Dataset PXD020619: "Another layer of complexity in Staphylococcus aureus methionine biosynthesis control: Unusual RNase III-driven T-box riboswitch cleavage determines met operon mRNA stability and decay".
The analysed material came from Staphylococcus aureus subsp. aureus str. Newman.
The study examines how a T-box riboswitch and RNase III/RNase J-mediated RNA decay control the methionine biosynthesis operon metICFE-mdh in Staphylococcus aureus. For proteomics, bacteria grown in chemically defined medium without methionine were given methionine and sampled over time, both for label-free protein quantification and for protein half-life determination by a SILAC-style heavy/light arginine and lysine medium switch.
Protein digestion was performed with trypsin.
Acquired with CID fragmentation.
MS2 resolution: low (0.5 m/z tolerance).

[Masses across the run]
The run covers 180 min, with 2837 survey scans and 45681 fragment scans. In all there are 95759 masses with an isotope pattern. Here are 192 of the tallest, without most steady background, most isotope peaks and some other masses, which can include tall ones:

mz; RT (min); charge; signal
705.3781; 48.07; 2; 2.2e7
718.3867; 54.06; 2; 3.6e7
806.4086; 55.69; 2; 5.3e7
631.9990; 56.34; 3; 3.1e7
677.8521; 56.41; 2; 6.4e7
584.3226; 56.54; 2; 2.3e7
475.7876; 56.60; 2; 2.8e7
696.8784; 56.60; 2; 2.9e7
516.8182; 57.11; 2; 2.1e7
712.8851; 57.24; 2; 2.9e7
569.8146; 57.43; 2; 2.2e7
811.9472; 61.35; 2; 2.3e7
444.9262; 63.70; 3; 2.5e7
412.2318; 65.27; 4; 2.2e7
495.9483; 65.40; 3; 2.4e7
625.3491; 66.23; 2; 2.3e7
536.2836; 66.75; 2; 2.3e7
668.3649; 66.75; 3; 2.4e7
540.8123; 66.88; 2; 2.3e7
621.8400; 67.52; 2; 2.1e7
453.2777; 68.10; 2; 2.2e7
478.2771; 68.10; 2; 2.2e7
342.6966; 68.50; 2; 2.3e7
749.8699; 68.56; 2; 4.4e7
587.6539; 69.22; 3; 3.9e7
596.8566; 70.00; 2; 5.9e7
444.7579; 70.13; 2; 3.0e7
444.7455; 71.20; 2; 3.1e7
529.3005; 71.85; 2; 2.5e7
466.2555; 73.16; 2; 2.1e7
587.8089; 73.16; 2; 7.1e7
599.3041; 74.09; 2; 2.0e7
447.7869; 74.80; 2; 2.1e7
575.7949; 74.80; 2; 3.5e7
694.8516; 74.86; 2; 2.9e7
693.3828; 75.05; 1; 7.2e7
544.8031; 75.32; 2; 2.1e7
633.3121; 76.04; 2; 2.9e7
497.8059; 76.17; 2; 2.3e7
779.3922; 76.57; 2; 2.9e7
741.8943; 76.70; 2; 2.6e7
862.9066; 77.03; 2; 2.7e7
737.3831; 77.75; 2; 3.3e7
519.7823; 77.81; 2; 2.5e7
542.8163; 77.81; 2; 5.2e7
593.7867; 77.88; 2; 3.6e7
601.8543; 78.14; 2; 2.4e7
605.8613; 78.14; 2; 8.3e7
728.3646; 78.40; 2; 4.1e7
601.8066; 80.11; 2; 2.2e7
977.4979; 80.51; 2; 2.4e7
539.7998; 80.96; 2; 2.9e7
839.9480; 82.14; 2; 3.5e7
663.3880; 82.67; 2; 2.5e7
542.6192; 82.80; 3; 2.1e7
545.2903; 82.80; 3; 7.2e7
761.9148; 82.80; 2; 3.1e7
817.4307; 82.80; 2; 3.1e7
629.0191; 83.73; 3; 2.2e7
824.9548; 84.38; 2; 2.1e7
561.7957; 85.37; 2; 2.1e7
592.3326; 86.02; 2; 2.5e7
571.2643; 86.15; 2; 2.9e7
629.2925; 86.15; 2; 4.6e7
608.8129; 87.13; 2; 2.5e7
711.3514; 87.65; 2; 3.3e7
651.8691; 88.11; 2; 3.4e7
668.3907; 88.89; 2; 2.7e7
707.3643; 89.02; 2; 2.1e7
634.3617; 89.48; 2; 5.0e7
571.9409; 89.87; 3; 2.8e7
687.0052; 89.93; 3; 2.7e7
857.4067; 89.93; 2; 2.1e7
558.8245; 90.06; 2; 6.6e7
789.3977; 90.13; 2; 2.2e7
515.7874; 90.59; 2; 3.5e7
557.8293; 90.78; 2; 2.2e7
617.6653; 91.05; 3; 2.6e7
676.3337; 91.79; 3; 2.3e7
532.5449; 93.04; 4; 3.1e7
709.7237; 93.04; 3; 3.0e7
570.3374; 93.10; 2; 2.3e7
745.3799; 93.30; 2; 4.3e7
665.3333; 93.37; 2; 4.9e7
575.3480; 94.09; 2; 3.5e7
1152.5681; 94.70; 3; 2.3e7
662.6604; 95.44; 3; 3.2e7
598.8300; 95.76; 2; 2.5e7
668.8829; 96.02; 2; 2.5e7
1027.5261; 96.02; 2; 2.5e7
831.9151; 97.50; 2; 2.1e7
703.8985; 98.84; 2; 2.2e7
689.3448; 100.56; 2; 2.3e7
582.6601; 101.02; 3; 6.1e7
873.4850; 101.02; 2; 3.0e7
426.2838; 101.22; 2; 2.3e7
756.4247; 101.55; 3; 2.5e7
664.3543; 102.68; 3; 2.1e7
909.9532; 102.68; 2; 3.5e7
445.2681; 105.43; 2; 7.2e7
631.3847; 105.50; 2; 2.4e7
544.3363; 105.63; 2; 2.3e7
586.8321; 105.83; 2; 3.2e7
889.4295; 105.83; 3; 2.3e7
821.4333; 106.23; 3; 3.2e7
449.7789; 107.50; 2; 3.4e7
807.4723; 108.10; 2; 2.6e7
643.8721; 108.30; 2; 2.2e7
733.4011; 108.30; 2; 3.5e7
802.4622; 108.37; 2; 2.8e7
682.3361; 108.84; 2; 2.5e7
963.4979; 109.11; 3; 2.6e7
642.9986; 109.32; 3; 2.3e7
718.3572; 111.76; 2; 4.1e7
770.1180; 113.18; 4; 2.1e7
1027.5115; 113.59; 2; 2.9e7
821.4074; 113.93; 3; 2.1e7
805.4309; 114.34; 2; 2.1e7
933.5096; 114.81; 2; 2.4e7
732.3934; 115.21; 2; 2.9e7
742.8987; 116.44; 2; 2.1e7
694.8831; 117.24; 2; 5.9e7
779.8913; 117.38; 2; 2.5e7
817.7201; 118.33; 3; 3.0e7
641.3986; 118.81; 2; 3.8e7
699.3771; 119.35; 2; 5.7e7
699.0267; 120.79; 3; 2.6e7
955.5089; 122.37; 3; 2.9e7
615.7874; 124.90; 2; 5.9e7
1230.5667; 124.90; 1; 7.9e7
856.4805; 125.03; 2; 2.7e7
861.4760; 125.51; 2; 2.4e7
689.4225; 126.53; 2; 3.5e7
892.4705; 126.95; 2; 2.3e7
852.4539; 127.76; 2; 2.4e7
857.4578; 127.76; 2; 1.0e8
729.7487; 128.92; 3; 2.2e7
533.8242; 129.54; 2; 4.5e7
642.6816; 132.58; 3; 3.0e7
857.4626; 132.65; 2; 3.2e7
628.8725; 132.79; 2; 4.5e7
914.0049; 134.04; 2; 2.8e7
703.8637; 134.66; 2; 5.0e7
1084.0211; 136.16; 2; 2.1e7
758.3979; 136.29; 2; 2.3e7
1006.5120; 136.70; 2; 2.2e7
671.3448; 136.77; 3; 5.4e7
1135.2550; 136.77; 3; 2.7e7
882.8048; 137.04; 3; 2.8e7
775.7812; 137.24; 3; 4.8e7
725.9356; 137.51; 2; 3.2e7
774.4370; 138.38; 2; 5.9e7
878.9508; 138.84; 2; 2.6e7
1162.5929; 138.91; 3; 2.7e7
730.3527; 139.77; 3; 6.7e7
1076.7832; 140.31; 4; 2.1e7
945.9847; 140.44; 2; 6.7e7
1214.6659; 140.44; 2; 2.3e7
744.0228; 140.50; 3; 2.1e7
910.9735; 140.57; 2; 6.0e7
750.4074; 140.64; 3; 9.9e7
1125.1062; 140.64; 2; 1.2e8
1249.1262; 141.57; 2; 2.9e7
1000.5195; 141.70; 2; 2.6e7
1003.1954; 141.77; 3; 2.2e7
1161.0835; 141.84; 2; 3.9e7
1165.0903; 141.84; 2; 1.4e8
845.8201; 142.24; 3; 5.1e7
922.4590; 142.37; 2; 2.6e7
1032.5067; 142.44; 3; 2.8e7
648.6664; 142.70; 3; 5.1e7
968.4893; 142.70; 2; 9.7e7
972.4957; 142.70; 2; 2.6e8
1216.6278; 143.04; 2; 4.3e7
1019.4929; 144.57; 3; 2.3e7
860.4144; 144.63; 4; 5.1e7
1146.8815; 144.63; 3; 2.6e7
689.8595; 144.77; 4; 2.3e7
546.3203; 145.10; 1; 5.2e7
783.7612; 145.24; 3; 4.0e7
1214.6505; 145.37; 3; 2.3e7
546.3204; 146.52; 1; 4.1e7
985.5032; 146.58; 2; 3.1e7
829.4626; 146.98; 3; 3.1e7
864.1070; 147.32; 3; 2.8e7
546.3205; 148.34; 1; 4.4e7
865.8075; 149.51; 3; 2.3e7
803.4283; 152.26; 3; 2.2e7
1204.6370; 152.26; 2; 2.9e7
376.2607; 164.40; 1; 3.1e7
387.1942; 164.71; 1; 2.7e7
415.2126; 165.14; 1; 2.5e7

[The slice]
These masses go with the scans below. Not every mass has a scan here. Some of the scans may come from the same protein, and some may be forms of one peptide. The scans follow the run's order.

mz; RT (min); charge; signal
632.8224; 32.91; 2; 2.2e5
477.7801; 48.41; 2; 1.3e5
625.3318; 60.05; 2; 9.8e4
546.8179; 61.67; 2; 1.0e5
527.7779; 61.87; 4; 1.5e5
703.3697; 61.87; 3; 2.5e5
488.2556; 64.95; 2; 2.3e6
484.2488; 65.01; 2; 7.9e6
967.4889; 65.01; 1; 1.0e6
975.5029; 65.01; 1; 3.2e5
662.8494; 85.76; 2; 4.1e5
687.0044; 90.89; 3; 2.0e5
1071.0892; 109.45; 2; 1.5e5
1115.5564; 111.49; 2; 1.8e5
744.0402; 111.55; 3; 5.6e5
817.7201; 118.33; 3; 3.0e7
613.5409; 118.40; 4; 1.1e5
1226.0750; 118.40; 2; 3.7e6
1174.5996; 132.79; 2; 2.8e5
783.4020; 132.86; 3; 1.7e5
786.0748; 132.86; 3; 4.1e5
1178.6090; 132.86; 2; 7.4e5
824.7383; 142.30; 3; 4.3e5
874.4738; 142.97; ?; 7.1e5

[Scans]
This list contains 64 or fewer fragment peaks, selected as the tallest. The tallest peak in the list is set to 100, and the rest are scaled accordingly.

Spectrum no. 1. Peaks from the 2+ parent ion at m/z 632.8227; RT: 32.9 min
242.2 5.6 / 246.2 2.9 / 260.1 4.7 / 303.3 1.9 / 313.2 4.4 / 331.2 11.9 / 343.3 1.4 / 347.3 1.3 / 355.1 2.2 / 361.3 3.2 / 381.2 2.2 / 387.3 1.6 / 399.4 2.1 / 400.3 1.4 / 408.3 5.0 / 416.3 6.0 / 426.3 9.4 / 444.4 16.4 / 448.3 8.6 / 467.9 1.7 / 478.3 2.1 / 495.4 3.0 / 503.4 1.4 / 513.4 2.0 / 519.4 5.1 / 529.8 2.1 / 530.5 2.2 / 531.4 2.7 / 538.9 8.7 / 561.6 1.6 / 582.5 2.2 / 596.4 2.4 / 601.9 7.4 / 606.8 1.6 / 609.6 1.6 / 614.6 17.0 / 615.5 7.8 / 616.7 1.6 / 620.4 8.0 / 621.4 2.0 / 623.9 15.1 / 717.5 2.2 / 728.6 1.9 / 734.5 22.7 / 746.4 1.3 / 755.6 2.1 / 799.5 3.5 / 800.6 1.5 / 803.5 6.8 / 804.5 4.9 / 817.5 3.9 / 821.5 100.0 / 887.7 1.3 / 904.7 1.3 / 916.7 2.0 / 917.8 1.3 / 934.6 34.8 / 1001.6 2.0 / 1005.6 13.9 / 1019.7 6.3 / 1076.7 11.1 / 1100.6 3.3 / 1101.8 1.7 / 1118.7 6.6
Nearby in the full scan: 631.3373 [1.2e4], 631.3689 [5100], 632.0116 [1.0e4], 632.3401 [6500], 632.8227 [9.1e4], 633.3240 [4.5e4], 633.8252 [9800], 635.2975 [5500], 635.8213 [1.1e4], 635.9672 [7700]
Hits:
  TSAAISNTASDVK	99%
Protein: Uncharacterized protein (NWMN_0651, A0A0H3K7G8)
Ions assigned: 242.2 b3-H2O; 246.2 y2; 260.1 b3; 313.2 b4-H2O; 331.2 b4; 361.3 y3; 416.3 a5; 426.3 b5-H2O; 444.4 b5; 448.3 y4; 513.4 b6-H2O; 519.4 y5; 531.4 b6; 538.9 y11^2; 582.5 y12^2; 620.4 y6; 621.4 y6 13C; 623.9 precursor-H2O^2; 717.5 y7-NH3; 734.5 y7; 799.5 b9-H2O; 800.6 b9-H2O 13C; 803.5 y8-H2O; 817.5 b9; 821.5 y8; 934.6 y9; 1005.6 y10; 1019.7 b11; 1076.7 y11; 1100.6 b12-H2O; 1101.8 b12-H2O 13C; 1118.7 b12

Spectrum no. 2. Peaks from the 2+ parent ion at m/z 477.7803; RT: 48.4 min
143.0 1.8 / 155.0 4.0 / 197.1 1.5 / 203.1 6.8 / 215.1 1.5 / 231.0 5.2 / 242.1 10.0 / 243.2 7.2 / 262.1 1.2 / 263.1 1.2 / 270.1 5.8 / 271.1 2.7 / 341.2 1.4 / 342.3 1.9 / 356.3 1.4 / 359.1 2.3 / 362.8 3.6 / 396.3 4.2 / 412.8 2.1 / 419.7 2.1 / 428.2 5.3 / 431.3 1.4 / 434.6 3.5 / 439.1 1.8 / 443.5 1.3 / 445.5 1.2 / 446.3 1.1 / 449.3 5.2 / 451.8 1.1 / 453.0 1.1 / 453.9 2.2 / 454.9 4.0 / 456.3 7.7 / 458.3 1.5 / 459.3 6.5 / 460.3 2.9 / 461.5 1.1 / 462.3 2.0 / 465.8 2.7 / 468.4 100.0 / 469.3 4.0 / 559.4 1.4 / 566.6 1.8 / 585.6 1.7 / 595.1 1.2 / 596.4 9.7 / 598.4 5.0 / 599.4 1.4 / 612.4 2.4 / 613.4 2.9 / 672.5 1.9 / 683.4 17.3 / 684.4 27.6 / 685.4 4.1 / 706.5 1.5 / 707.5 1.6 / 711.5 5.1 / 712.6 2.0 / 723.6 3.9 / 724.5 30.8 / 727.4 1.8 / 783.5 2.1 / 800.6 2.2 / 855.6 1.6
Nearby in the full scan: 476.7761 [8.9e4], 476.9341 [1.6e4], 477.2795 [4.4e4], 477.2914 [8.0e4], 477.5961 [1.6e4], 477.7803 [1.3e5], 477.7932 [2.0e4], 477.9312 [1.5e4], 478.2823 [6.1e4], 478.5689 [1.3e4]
Hits:
  VMQSLIQK[+8.0142]	99%
Protein: Regulatory protein RecX (recX, A6QI55)
Ions assigned: 155.0 y1; 203.1 a2; 231.0 b2; 359.1 b3; 362.8 y6^2; 396.3 y3; 428.2 b4-H2O; 468.4 precursor-H2O^2; 596.4 y5; 724.5 y6; 783.5 b7-NH3; 800.6 b7

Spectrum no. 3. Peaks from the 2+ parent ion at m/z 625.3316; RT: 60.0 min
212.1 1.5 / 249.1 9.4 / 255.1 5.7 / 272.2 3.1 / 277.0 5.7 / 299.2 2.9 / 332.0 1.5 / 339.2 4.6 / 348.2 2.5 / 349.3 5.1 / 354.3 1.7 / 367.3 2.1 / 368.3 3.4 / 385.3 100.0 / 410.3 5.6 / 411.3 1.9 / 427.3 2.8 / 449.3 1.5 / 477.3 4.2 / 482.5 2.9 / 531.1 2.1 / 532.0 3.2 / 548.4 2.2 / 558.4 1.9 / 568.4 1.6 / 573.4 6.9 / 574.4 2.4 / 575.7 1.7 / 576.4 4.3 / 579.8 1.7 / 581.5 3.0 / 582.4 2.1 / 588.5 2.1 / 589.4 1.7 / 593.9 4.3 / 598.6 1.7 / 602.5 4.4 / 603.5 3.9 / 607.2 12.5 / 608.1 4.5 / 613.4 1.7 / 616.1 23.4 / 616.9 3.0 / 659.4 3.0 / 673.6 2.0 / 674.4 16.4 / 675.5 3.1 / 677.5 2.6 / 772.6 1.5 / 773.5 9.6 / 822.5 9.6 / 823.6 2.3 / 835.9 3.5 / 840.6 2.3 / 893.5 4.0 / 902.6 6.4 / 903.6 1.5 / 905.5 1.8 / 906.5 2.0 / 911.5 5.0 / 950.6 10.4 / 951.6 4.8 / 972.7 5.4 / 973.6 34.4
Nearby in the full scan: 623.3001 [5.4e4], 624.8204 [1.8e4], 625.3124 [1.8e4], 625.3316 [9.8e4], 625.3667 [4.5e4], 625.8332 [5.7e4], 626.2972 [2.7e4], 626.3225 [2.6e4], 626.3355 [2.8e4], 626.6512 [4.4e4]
Hits:
  YIAEVTYAPSK[+8.0142]	99%
Protein: Cell division protein DivIB (ftsQ, A0A0H3KCB3)
Ions assigned: 249.1 a2; 339.2 y3; 348.2 b3; 410.3 y4; 411.3 y4 13C; 477.3 b4; 548.4 a5; 558.4 b5-H2O; 573.4 y5; 574.4 y5 13C; 576.4 b5; 616.1 precursor-H2O^2; 659.4 b6-H2O; 674.4 y6; 675.5 y6 13C; 677.5 b6; 773.5 y7; 822.5 b7-H2O; 823.6 b7-H2O 13C; 840.6 b7; 893.5 b8-H2O; 902.6 y8; 903.6 y8 13C; 911.5 b8; 973.6 y9

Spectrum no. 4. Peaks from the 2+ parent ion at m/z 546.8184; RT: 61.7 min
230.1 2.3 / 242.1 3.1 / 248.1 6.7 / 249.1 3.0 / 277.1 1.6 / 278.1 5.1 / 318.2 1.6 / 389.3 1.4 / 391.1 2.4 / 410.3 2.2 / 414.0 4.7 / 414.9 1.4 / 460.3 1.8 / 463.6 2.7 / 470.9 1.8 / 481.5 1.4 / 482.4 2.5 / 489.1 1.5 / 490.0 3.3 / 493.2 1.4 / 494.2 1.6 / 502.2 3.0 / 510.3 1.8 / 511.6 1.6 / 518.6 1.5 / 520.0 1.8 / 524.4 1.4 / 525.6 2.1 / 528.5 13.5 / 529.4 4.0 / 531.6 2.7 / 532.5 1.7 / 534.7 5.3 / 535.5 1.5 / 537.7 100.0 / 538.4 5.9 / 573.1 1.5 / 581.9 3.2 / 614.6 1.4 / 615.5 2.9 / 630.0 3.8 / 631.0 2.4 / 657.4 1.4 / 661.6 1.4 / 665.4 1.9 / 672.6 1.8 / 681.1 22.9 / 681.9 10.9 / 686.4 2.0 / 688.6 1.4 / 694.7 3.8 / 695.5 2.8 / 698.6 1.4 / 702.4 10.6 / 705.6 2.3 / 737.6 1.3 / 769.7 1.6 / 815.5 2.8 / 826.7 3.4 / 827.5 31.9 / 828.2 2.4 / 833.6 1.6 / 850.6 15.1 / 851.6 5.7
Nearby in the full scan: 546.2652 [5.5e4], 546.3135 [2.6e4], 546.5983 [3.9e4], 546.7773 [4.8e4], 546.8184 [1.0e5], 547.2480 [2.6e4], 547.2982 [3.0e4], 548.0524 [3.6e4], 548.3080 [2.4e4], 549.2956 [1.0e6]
Hits:
  EK[+8.0142]PDLLFSK[+8.0142]	99%
Protein: UDP-N-acetylglucosamine--N-acetylmuramyl-(pentapeptide) pyrophosphoryl-undecaprenol N-acetylglucosamine transferase (murG, A6QGX0)
Ions assigned: 242.1 y2; 248.1 b2-H2O; 482.4 y8^2; 502.2 y4; 537.7 precursor-H2O^2; 615.5 y5; 827.5 y7

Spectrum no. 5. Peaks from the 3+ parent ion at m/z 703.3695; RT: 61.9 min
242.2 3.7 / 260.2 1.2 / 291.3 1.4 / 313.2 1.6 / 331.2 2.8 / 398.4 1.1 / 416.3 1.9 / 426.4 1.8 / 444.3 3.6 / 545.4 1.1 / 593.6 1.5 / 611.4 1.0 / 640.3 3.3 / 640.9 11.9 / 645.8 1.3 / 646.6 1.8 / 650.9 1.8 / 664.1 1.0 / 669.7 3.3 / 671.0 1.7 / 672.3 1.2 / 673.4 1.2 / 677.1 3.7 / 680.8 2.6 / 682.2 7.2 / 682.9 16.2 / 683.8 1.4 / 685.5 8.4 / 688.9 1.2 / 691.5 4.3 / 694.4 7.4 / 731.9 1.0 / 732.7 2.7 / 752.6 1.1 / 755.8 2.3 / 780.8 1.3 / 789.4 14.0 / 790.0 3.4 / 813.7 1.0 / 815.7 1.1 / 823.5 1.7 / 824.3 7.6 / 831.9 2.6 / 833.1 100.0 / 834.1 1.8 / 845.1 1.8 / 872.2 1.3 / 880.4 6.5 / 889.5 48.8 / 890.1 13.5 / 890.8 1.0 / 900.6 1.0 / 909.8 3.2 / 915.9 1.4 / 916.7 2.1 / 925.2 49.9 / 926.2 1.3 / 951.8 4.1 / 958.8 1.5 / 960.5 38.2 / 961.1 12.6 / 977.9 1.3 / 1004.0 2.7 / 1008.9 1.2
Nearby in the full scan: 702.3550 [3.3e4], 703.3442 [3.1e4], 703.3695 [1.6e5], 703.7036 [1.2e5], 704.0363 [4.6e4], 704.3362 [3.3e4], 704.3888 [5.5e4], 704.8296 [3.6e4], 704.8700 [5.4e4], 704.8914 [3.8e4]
Compared with scan 1, this peptide measures about 843.46 Da heavier. The peaks in common include that scan's b4 and b5. Shifted by that mass, divided by the ion's charge: that scan's y11^2 to 960.5 (y18^2 here), y12^2 to 1004.0 (y19^2 here).
Hits:
  TSAAISNTASDVK[+8.0142]EYVGDK[+8.0142]K[+8.0142]	99%
Protein: Uncharacterized protein (NWMN_0651, A0A0H3K7G8)
Ions assigned: 242.2 b3-H2O; 331.2 b4; 444.3 b5; 640.9 y18^3; 682.2 y12^2; 732.7 y13^2; 789.4 y14^2 or a9; 833.1 y15^2; 889.5 y16^2; 925.2 y17^2; 960.5 y18^2; 1004.0 y19^2

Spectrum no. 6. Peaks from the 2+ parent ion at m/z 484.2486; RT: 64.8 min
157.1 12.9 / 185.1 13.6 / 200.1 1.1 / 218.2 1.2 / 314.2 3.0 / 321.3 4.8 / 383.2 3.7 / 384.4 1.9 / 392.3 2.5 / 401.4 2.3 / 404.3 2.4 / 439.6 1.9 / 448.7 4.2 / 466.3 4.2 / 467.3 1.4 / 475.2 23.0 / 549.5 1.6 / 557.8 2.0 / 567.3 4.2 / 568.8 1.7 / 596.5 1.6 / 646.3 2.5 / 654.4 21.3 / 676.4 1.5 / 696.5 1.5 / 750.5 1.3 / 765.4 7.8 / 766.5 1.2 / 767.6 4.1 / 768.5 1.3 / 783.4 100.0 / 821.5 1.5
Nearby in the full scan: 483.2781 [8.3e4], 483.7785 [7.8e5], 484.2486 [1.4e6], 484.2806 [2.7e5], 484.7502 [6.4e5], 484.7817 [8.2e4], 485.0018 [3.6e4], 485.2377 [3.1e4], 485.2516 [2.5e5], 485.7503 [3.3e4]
Hits:
  AIESYWAK	99%
Protein: 5-methyltetrahydropteroyltriglutamate--homocysteine methyltransferase (metE, A6QE38)
Ions assigned: 157.1 a2; 185.1 b2; 218.2 y2; 314.2 b3; 383.2 b4-H2O; 392.3 y6^2; 401.4 b4; 404.3 y3; 448.7 y7^2; 475.2 precursor-H2O^2; 567.3 y4; 654.4 y5; 765.4 y6-H2O; 766.5 y6-H2O 13C; 783.4 y6

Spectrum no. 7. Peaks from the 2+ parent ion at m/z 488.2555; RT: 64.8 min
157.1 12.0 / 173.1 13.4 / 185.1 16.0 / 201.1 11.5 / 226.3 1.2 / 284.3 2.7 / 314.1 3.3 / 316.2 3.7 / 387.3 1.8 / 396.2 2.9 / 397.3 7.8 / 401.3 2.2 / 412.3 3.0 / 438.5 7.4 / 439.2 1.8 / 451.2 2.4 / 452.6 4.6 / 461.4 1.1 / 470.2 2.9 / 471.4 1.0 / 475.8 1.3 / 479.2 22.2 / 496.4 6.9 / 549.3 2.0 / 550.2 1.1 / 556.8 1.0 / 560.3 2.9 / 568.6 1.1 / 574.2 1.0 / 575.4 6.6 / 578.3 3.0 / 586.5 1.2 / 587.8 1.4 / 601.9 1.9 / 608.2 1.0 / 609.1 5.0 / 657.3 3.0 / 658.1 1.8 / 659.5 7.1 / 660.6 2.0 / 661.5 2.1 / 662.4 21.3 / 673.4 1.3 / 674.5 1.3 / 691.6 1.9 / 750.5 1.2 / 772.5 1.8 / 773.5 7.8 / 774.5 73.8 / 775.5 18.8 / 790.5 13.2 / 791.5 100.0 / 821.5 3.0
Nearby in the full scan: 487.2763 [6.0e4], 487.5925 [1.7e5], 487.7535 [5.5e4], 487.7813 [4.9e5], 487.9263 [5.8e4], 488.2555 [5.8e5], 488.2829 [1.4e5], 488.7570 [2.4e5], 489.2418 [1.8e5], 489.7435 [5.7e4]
Relative to scan 6, the neutral mass is about 8.01 Da heavier. Shared peaks include that scan's b2, b3 and b4. Moved by the same mass: that scan's y2 to 226.3, y3 to 412.3, y4 to 575.4, y5 to 662.4, y6 to 791.5.
Hits:
  AIESYWAK[+8.0142]	99%
Protein: 5-methyltetrahydropteroyltriglutamate--homocysteine methyltransferase (metE, A6QE38)
Ions assigned: 157.1 a2; 185.1 b2; 226.3 y2; 314.1 b3; 396.2 y6^2; 401.3 b4; 412.3 y3; 479.2 precursor-H2O^2; 575.4 y4; 662.4 y5; 773.5 y6-H2O; 791.5 y6; 821.5 b7

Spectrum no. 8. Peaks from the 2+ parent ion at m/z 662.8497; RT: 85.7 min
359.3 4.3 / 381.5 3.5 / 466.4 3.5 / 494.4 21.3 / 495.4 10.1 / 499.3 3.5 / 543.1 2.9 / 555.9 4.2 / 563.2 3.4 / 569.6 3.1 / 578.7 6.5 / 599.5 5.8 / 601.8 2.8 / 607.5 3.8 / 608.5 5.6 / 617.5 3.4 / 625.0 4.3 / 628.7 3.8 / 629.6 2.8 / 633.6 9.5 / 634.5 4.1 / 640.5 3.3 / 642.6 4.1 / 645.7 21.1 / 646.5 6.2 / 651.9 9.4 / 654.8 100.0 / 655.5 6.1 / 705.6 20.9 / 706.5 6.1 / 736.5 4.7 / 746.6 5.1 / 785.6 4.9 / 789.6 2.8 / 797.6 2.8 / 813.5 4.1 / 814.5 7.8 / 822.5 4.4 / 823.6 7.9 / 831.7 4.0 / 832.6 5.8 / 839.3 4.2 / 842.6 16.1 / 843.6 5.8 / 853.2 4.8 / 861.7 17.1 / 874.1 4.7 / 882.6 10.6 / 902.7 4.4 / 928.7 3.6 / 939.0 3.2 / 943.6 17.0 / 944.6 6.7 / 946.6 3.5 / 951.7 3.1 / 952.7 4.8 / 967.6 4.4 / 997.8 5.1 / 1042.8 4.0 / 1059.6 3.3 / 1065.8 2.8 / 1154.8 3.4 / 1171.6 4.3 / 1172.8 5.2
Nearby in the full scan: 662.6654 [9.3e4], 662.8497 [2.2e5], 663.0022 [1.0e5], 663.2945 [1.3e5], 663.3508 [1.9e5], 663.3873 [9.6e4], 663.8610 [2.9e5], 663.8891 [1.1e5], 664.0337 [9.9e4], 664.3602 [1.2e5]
Hits:
  EMIESQLPEIK[+8.0142]	35%
Protein: UDP-N-acetylglucosamine--N-acetylmuramyl-(pentapeptide) pyrophosphoryl-undecaprenol N-acetylglucosamine transferase (murG, A6QGX0), if the peptide is right
Ions assigned: 494.4 y4; 607.5 y5; 654.8 precursor-NH3^2; 813.5 b7-H2O; 822.5 y7

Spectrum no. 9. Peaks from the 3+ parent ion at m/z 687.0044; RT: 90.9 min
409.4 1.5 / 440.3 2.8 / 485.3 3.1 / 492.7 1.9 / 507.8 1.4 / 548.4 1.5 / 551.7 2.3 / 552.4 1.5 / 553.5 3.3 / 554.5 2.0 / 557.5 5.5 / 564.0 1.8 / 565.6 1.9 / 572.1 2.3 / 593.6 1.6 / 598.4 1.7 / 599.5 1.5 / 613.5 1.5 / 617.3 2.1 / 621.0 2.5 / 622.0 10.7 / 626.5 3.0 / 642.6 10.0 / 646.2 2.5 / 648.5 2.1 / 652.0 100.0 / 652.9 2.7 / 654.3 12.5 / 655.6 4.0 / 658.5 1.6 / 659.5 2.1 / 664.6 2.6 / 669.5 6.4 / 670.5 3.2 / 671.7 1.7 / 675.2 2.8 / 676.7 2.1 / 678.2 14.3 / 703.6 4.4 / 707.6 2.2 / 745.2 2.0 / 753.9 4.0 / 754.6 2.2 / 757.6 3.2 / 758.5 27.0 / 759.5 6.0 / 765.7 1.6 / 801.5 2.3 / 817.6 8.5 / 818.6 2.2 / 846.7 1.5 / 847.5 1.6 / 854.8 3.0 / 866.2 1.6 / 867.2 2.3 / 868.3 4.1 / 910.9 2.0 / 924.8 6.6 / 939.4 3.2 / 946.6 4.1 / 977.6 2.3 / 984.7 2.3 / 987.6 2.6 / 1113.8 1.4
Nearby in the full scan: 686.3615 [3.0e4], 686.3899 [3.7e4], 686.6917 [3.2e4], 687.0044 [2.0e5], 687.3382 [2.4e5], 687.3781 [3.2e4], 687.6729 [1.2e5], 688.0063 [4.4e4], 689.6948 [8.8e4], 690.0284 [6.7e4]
Hits:
  SFR[+10.0083]EEVPEEEYTIDIGK[+8.0142]	99%
Protein: Pyruvate dehydrogenase E1 component subunit beta (pdhB, P0A0A3)
Ions assigned: 440.3 y4; 553.5 y5; 557.5 b9^2; 622.0 b10^2; 642.6 y11-H2O^2; 654.3 y6; 753.9 b12^2; 758.5 b6; 759.5 b6 13C; 817.6 y7; 818.6 y7 13C; 946.6 y8; 984.7 b8

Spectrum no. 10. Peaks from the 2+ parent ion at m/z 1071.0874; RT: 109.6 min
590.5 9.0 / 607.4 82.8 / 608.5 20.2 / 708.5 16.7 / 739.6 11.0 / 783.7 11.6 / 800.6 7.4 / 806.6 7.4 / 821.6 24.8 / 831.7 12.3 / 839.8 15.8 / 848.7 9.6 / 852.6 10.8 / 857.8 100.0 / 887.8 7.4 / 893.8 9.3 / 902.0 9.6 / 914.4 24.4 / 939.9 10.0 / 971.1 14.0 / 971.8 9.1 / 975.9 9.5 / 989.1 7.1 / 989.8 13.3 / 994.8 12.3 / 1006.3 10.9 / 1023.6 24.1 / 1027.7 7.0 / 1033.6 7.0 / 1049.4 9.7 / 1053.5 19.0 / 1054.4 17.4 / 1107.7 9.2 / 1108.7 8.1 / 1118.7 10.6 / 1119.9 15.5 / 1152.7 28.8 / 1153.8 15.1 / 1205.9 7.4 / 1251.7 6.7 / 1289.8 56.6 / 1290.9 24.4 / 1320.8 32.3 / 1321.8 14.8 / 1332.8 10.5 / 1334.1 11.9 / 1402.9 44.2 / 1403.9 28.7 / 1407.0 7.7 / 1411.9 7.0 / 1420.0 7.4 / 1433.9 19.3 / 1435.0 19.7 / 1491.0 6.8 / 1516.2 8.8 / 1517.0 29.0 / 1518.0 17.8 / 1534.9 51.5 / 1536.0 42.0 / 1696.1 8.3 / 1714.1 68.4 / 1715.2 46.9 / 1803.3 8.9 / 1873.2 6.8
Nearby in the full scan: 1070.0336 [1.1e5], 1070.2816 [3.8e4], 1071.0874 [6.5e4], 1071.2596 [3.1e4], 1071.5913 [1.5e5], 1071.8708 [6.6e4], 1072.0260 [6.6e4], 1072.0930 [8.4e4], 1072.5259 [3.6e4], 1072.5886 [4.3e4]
Hits:
  SLNIPTIIHESDLTPGLANK[+8.0142]	99%
Protein: UDP-N-acetylglucosamine--N-acetylmuramyl-(pentapeptide) pyrophosphoryl-undecaprenol N-acetylglucosamine transferase (murG, A6QGX0)
Ions assigned: 590.5 y6-NH3; 607.4 y6; 708.5 y7; 739.6 b7; 821.6 y8; 848.7 y16-H2O^2; 852.6 b8; 857.8 y16^2; 914.4 y17^2; 971.1 y18^2; 989.8 b9; 1023.6 y10; 1027.7 y19^2; 1118.7 b10; 1152.7 y11; 1153.8 y11 13C; 1205.9 b11; 1289.8 y12; 1290.9 y12 13C; 1320.8 b12; 1321.8 b12 13C; 1402.9 y13; 1403.9 y13 13C; 1433.9 b13; 1435.0 b13 13C; 1534.9 b14; 1536.0 b14 13C; 1714.1 y16; 1715.2 y16 13C; 1873.2 b18

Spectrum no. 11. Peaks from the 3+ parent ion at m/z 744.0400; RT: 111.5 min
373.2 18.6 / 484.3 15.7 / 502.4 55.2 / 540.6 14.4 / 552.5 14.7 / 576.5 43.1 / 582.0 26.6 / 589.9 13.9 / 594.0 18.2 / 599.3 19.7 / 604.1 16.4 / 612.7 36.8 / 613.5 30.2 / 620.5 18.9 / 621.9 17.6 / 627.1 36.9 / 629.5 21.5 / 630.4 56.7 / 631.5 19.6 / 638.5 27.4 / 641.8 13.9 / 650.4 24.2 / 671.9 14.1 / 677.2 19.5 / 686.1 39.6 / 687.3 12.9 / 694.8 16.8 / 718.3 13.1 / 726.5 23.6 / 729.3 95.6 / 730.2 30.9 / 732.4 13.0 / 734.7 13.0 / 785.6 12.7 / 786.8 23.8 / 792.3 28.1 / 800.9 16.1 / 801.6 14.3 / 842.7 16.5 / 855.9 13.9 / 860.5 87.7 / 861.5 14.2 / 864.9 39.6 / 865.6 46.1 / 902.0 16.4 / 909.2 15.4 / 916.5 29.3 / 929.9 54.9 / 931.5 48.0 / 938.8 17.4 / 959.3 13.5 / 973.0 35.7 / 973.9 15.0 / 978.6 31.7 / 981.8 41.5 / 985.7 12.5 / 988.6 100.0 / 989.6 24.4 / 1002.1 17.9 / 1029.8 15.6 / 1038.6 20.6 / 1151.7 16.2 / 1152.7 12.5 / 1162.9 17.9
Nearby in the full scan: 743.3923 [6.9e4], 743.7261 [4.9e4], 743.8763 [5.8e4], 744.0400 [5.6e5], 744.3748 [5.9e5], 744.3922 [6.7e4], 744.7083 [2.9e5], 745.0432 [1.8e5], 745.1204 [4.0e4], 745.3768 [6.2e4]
Hits:
  K[+8.0142]EGNDISIITYGAMVQESMK[+8.0142]	99%
Protein: Pyruvate dehydrogenase E1 component subunit beta (pdhB, P0A0A3)
Ions assigned: 373.2 y3; 484.3 y4-H2O; 502.4 y4; 540.6 b10^2; 576.5 y10^2; 621.9 b11^2; 627.1 y11^2; 630.4 y5; 631.5 y5 13C; 650.4 b12^2; 686.1 b13^2; 729.3 y6; 730.2 y6 13C; 860.5 y7; 861.5 y7 13C; 864.9 b16^2; 865.6 b8; 929.9 b17^2; 931.5 y8; 973.0 b18^2; 978.6 b9; 988.6 y9; 989.6 y9 13C; 1029.8 b19-H2O^2; 1038.6 b19^2 or y19-H2O^2; 1151.7 y10; 1152.7 y10 13C

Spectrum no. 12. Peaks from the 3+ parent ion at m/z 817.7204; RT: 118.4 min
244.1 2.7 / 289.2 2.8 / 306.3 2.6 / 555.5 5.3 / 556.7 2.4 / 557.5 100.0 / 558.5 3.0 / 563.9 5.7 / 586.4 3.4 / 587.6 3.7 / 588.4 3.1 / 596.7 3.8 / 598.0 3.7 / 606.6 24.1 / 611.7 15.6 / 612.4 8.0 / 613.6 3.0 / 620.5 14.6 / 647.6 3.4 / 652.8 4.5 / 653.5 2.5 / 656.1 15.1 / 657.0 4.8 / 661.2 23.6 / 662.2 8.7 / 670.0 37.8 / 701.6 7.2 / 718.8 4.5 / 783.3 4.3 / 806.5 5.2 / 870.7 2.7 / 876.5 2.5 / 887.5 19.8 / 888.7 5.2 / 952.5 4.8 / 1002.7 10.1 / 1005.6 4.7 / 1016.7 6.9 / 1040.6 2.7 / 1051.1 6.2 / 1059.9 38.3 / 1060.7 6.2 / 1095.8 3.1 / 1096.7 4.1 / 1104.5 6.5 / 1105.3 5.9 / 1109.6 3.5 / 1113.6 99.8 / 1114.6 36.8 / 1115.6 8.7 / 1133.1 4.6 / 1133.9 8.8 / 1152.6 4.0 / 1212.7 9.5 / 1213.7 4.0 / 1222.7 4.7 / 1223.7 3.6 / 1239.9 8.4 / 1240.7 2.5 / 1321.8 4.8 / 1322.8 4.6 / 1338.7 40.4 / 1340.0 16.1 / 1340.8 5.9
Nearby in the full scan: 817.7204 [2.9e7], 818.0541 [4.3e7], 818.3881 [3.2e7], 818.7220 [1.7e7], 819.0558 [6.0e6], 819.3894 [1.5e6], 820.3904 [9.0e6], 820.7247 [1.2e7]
Hits:
  WFNTNYHYIVPEWDNVEPK	99%
Protein: 5-methyltetrahydropteroyltriglutamate--homocysteine methyltransferase (metE, A6QE38)
Ions assigned: 306.3 a2; 557.5 y9^2; 563.9 b8^2; 586.4 y5; 611.7 b9-H2O^2; 620.5 b9^2; 661.2 b10-H2O^2; 670.0 b10^2; 701.6 y6; 718.8 b11^2; 887.5 y7; 888.7 y7 13C; 1002.7 y16^2; 1016.7 y8; 1059.9 y17^2; 1109.6 b8-NH3; 1113.6 y9; 1114.6 y9 13C; 1133.1 y18^2; 1212.7 y10; 1213.7 y10 13C; 1239.9 b9; 1240.7 b9 13C; 1338.7 b10

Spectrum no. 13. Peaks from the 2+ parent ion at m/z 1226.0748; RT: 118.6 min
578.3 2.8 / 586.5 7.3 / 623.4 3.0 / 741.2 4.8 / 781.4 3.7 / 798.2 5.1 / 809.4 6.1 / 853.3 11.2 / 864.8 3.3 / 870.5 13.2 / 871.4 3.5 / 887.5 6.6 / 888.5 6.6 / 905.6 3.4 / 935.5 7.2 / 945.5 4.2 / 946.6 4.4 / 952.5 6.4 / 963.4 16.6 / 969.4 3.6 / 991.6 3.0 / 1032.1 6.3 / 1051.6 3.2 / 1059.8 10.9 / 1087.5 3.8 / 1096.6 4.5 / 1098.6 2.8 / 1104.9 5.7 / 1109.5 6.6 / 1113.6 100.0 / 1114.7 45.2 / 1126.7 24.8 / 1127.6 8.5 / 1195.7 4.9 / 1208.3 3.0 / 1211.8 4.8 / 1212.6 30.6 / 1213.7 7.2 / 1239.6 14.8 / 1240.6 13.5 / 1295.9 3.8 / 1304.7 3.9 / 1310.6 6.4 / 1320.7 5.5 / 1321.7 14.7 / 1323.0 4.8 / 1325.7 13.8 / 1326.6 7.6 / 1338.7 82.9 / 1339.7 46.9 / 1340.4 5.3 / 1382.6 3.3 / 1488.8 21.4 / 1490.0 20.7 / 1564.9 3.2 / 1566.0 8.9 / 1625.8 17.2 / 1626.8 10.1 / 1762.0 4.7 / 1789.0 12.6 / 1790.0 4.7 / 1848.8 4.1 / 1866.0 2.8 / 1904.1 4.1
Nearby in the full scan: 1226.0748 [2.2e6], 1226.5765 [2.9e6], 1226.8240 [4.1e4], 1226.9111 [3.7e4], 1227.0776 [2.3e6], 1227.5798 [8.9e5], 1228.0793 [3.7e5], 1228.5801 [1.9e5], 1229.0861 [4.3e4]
Same neutral mass as scan 12, at another charge and at about the same time. The peaks in common include that scan's b9, b10, y5, y7, y9, y10 and y17^2.
Hits:
  WFNTNYHYIVPEWDNVEPK	99%
Protein: 5-methyltetrahydropteroyltriglutamate--homocysteine methyltransferase (metE, A6QE38)
Ions assigned: 586.5 y5; 809.4 b6-NH3; 870.5 y7-NH3; 871.4 y7-NH3 13C; 887.5 y7; 935.5 a7; 945.5 b7-H2O; 946.6 b7-NH3; 963.4 b7; 1059.8 y17^2; 1096.6 y9-NH3; 1098.6 a8; 1109.5 b8-NH3; 1113.6 y9; 1114.7 y9 13C; 1126.7 b8; 1127.6 b8 13C; 1195.7 y10-NH3; 1212.6 y10; 1213.7 y10 13C; 1239.6 b9; 1240.6 b9 13C; 1320.7 b10-H2O; 1321.7 b10-NH3; 1325.7 y11; 1326.6 y11 13C; 1338.7 b10; 1339.7 b10 13C; 1488.8 y12; 1490.0 y12 13C; 1564.9 b12; 1625.8 y13; 1626.8 y13 13C; 1789.0 y14; 1790.0 y14 13C; 1848.8 b14-NH3; 1866.0 b14

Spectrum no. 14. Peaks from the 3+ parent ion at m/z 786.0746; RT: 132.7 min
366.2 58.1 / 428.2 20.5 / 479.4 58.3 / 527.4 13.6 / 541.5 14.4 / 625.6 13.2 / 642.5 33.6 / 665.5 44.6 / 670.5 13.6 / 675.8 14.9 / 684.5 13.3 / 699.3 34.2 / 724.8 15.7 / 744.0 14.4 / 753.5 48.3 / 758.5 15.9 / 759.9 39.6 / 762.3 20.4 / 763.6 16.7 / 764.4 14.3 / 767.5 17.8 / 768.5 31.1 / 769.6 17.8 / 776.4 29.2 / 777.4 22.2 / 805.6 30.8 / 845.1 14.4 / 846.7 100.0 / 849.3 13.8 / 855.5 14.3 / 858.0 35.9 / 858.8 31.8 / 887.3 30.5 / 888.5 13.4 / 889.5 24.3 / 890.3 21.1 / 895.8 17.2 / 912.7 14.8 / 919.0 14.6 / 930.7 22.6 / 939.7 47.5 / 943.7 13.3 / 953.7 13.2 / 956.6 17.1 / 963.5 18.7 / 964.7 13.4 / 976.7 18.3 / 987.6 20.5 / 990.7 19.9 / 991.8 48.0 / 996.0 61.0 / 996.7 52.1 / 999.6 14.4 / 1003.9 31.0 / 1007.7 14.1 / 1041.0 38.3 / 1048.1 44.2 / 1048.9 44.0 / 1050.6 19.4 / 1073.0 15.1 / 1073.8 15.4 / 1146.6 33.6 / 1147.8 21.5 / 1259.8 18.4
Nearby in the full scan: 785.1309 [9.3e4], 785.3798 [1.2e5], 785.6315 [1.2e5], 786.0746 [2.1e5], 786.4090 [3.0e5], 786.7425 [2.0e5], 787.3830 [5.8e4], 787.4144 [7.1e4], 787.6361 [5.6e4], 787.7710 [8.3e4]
Hits:
  VAAADTIYPFTQAENVWLPNK[+8.0142]	90%
Protein: Pyruvate dehydrogenase E1 component subunit beta (pdhB, P0A0A3)
Ions assigned: 366.2 y3; 428.2 b5; 479.4 y4; 642.5 b7; 665.5 y5; 675.8 b13^2; 776.4 y13^2; 805.6 b8; 846.7 b16^2; 858.0 y14^2; 930.7 b17-H2O^2; 939.7 b17^2; 996.0 b18^2; 1007.7 y8

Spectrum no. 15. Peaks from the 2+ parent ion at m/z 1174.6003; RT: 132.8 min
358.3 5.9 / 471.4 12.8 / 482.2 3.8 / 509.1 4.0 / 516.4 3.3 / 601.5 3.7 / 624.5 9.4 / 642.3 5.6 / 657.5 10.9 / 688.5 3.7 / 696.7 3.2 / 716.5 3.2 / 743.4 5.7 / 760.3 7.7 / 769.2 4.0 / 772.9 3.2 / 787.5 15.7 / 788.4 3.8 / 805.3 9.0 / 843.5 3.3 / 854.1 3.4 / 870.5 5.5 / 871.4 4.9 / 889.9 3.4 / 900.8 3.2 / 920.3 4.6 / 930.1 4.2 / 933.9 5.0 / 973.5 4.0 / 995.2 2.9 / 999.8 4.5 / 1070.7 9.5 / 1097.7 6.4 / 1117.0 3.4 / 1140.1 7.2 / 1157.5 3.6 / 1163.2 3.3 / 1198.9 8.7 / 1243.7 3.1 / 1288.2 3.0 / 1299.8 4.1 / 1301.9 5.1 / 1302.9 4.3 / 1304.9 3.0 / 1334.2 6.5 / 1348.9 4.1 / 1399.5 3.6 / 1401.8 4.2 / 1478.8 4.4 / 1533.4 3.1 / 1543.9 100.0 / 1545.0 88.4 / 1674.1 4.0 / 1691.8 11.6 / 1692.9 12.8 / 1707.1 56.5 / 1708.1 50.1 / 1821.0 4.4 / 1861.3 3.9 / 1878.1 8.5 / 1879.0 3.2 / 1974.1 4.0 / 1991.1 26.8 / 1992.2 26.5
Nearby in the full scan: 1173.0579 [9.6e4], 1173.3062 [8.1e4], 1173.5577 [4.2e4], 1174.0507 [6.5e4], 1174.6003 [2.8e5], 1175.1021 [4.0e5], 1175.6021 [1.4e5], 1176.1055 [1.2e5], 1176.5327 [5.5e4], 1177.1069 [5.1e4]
Compared with scan 14, this peptide measures about 8.02 Da lighter. Shared peaks include scan 14's b7 and b8. Shifted by that mass, divided by the ion's charge: scan 14's y3 to 358.3, y4 to 471.4, y5 to 657.5, y8 to 999.8, y14^2 to 854.1.
Hits:
  VAAADTIYPFTQAENVWLPNK	99%
Protein: Pyruvate dehydrogenase E1 component subunit beta (pdhB, P0A0A3)
Ions assigned: 358.3 y3; 471.4 y4; 624.5 b7-H2O; 642.3 b7; 657.5 y5; 787.5 b8-H2O; 788.4 b8-H2O 13C; 805.3 b8; 854.1 y14^2; 870.5 y7; 999.8 y8; 1070.7 y9; 1198.9 y10; 1299.8 y11; 1478.8 b14; 1543.9 y13; 1545.0 y13 13C; 1674.1 b16-H2O; 1691.8 b16; 1692.9 b16 13C; 1707.1 y14; 1708.1 y14 13C; 1878.1 b17; 1879.0 b17 13C; 1974.1 b18-NH3; 1991.1 b18; 1992.2 b18 13C

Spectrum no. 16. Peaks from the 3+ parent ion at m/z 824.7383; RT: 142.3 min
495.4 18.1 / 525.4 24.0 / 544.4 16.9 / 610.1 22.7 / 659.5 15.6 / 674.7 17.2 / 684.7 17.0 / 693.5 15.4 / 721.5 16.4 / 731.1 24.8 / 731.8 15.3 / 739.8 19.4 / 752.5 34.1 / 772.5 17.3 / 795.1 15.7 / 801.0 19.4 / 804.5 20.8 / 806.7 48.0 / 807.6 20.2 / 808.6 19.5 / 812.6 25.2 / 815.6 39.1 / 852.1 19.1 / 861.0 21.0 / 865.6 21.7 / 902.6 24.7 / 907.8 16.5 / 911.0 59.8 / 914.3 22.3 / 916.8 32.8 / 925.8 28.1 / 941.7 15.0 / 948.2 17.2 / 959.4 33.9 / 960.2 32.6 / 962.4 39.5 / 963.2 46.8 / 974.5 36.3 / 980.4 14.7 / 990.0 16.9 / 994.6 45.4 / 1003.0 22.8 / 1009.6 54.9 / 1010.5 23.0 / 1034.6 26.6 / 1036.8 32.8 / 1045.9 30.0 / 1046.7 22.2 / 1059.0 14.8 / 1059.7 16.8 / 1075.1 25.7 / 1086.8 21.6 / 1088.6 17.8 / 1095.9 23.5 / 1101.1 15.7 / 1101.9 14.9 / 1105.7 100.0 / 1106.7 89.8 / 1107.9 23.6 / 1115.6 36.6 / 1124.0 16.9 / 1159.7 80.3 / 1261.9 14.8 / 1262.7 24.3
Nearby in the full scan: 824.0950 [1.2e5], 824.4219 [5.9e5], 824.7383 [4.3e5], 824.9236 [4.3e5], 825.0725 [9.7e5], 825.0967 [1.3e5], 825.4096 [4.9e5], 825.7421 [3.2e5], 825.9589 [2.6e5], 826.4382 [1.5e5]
Hits:
  TK[+8.0142]ETQSFEEMMQELEQIVQK[+8.0142]	99%
Protein: Exodeoxyribonuclease 7 small subunit (xseB, P67460)
Ions assigned: 495.4 y4; 752.5 y6; 804.5 b13^2; 852.1 b14-H2O^2; 861.0 b14^2; 865.6 y7; 925.8 b15^2; 959.4 b8; 994.6 y8; 1003.0 y16^2; 1045.9 b17^2; 1088.6 b9; 1095.9 b18^2; 1159.7 b19^2

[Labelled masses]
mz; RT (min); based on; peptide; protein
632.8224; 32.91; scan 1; TSAAISNTASDVK; Uncharacterized protein (A0A0H3K7G8)
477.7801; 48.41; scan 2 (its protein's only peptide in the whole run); VMQSLIQK[+8.0142]; recX (rests on one peptide)
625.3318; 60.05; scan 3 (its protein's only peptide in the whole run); YIAEVTYAPSK[+8.0142]; ftsQ (rests on one peptide)
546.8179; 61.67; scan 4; EK[+8.0142]PDLLFSK[+8.0142]; murG
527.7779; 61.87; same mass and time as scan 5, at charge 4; TSAAISNTASDVK[+8.0142]EYVGDK[+8.0142]K[+8.0142]; Uncharacterized protein (A0A0H3K7G8)
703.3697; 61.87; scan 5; TSAAISNTASDVK[+8.0142]EYVGDK[+8.0142]K[+8.0142]; Uncharacterized protein (A0A0H3K7G8)
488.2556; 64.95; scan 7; AIESYWAK[+8.0142]; metE
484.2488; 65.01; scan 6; AIESYWAK; metE
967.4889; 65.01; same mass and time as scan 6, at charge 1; AIESYWAK; metE
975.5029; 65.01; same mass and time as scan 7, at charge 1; AIESYWAK[+8.0142]; metE
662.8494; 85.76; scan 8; EMIESQLPEIK[+8.0142] (only a guess); murG, if the peptide is right
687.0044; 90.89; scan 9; SFR[+10.0083]EEVPEEEYTIDIGK[+8.0142]; pdhB
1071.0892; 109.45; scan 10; SLNIPTIIHESDLTPGLANK[+8.0142]; murG
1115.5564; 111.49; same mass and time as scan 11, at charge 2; K[+8.0142]EGNDISIITYGAMVQESMK[+8.0142]; pdhB
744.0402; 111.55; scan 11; K[+8.0142]EGNDISIITYGAMVQESMK[+8.0142]; pdhB
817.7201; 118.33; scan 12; WFNTNYHYIVPEWDNVEPK; metE
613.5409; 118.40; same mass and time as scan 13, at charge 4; WFNTNYHYIVPEWDNVEPK; metE
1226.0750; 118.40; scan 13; WFNTNYHYIVPEWDNVEPK; metE
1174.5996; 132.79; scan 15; VAAADTIYPFTQAENVWLPNK; pdhB
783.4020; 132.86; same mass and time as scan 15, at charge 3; VAAADTIYPFTQAENVWLPNK; pdhB
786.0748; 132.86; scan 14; VAAADTIYPFTQAENVWLPNK[+8.0142]; pdhB
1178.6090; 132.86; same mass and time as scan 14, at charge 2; VAAADTIYPFTQAENVWLPNK[+8.0142]; pdhB
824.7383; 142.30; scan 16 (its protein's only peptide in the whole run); TK[+8.0142]ETQSFEEMMQELEQIVQK[+8.0142]; xseB (rests on one peptide)
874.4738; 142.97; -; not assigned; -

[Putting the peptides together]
- Scans 1 and 5: 2 peptides of Uncharacterized protein (NWMN_0651, A0A0H3K7G8). These scans cover residues 48-67 of its 227 residues.
- Scans 4 and 10: 2 peptides of UDP-N-acetylglucosamine--N-acetylmuramyl-(pentapeptide) pyrophosphoryl-undecaprenol N-acetylglucosamine transferase (murG, A6QGX0). These scans cover residues 92-100 and 114-133 of its 356 residues. Scan 8 may belong here too.
- Scans 6, 7, 12 and 13: 2 peptides of 5-methyltetrahydropteroyltriglutamate--homocysteine methyltransferase (metE, A6QE38). These scans cover residues 23-30 and 113-131 of its 742 residues.
- Scans 9, 11, 14 and 15: 3 peptides of Pyruvate dehydrogenase E1 component subunit beta (pdhB, P0A0A3). These scans cover residues 179-195, 200-219 and 292-312 of its 325 residues.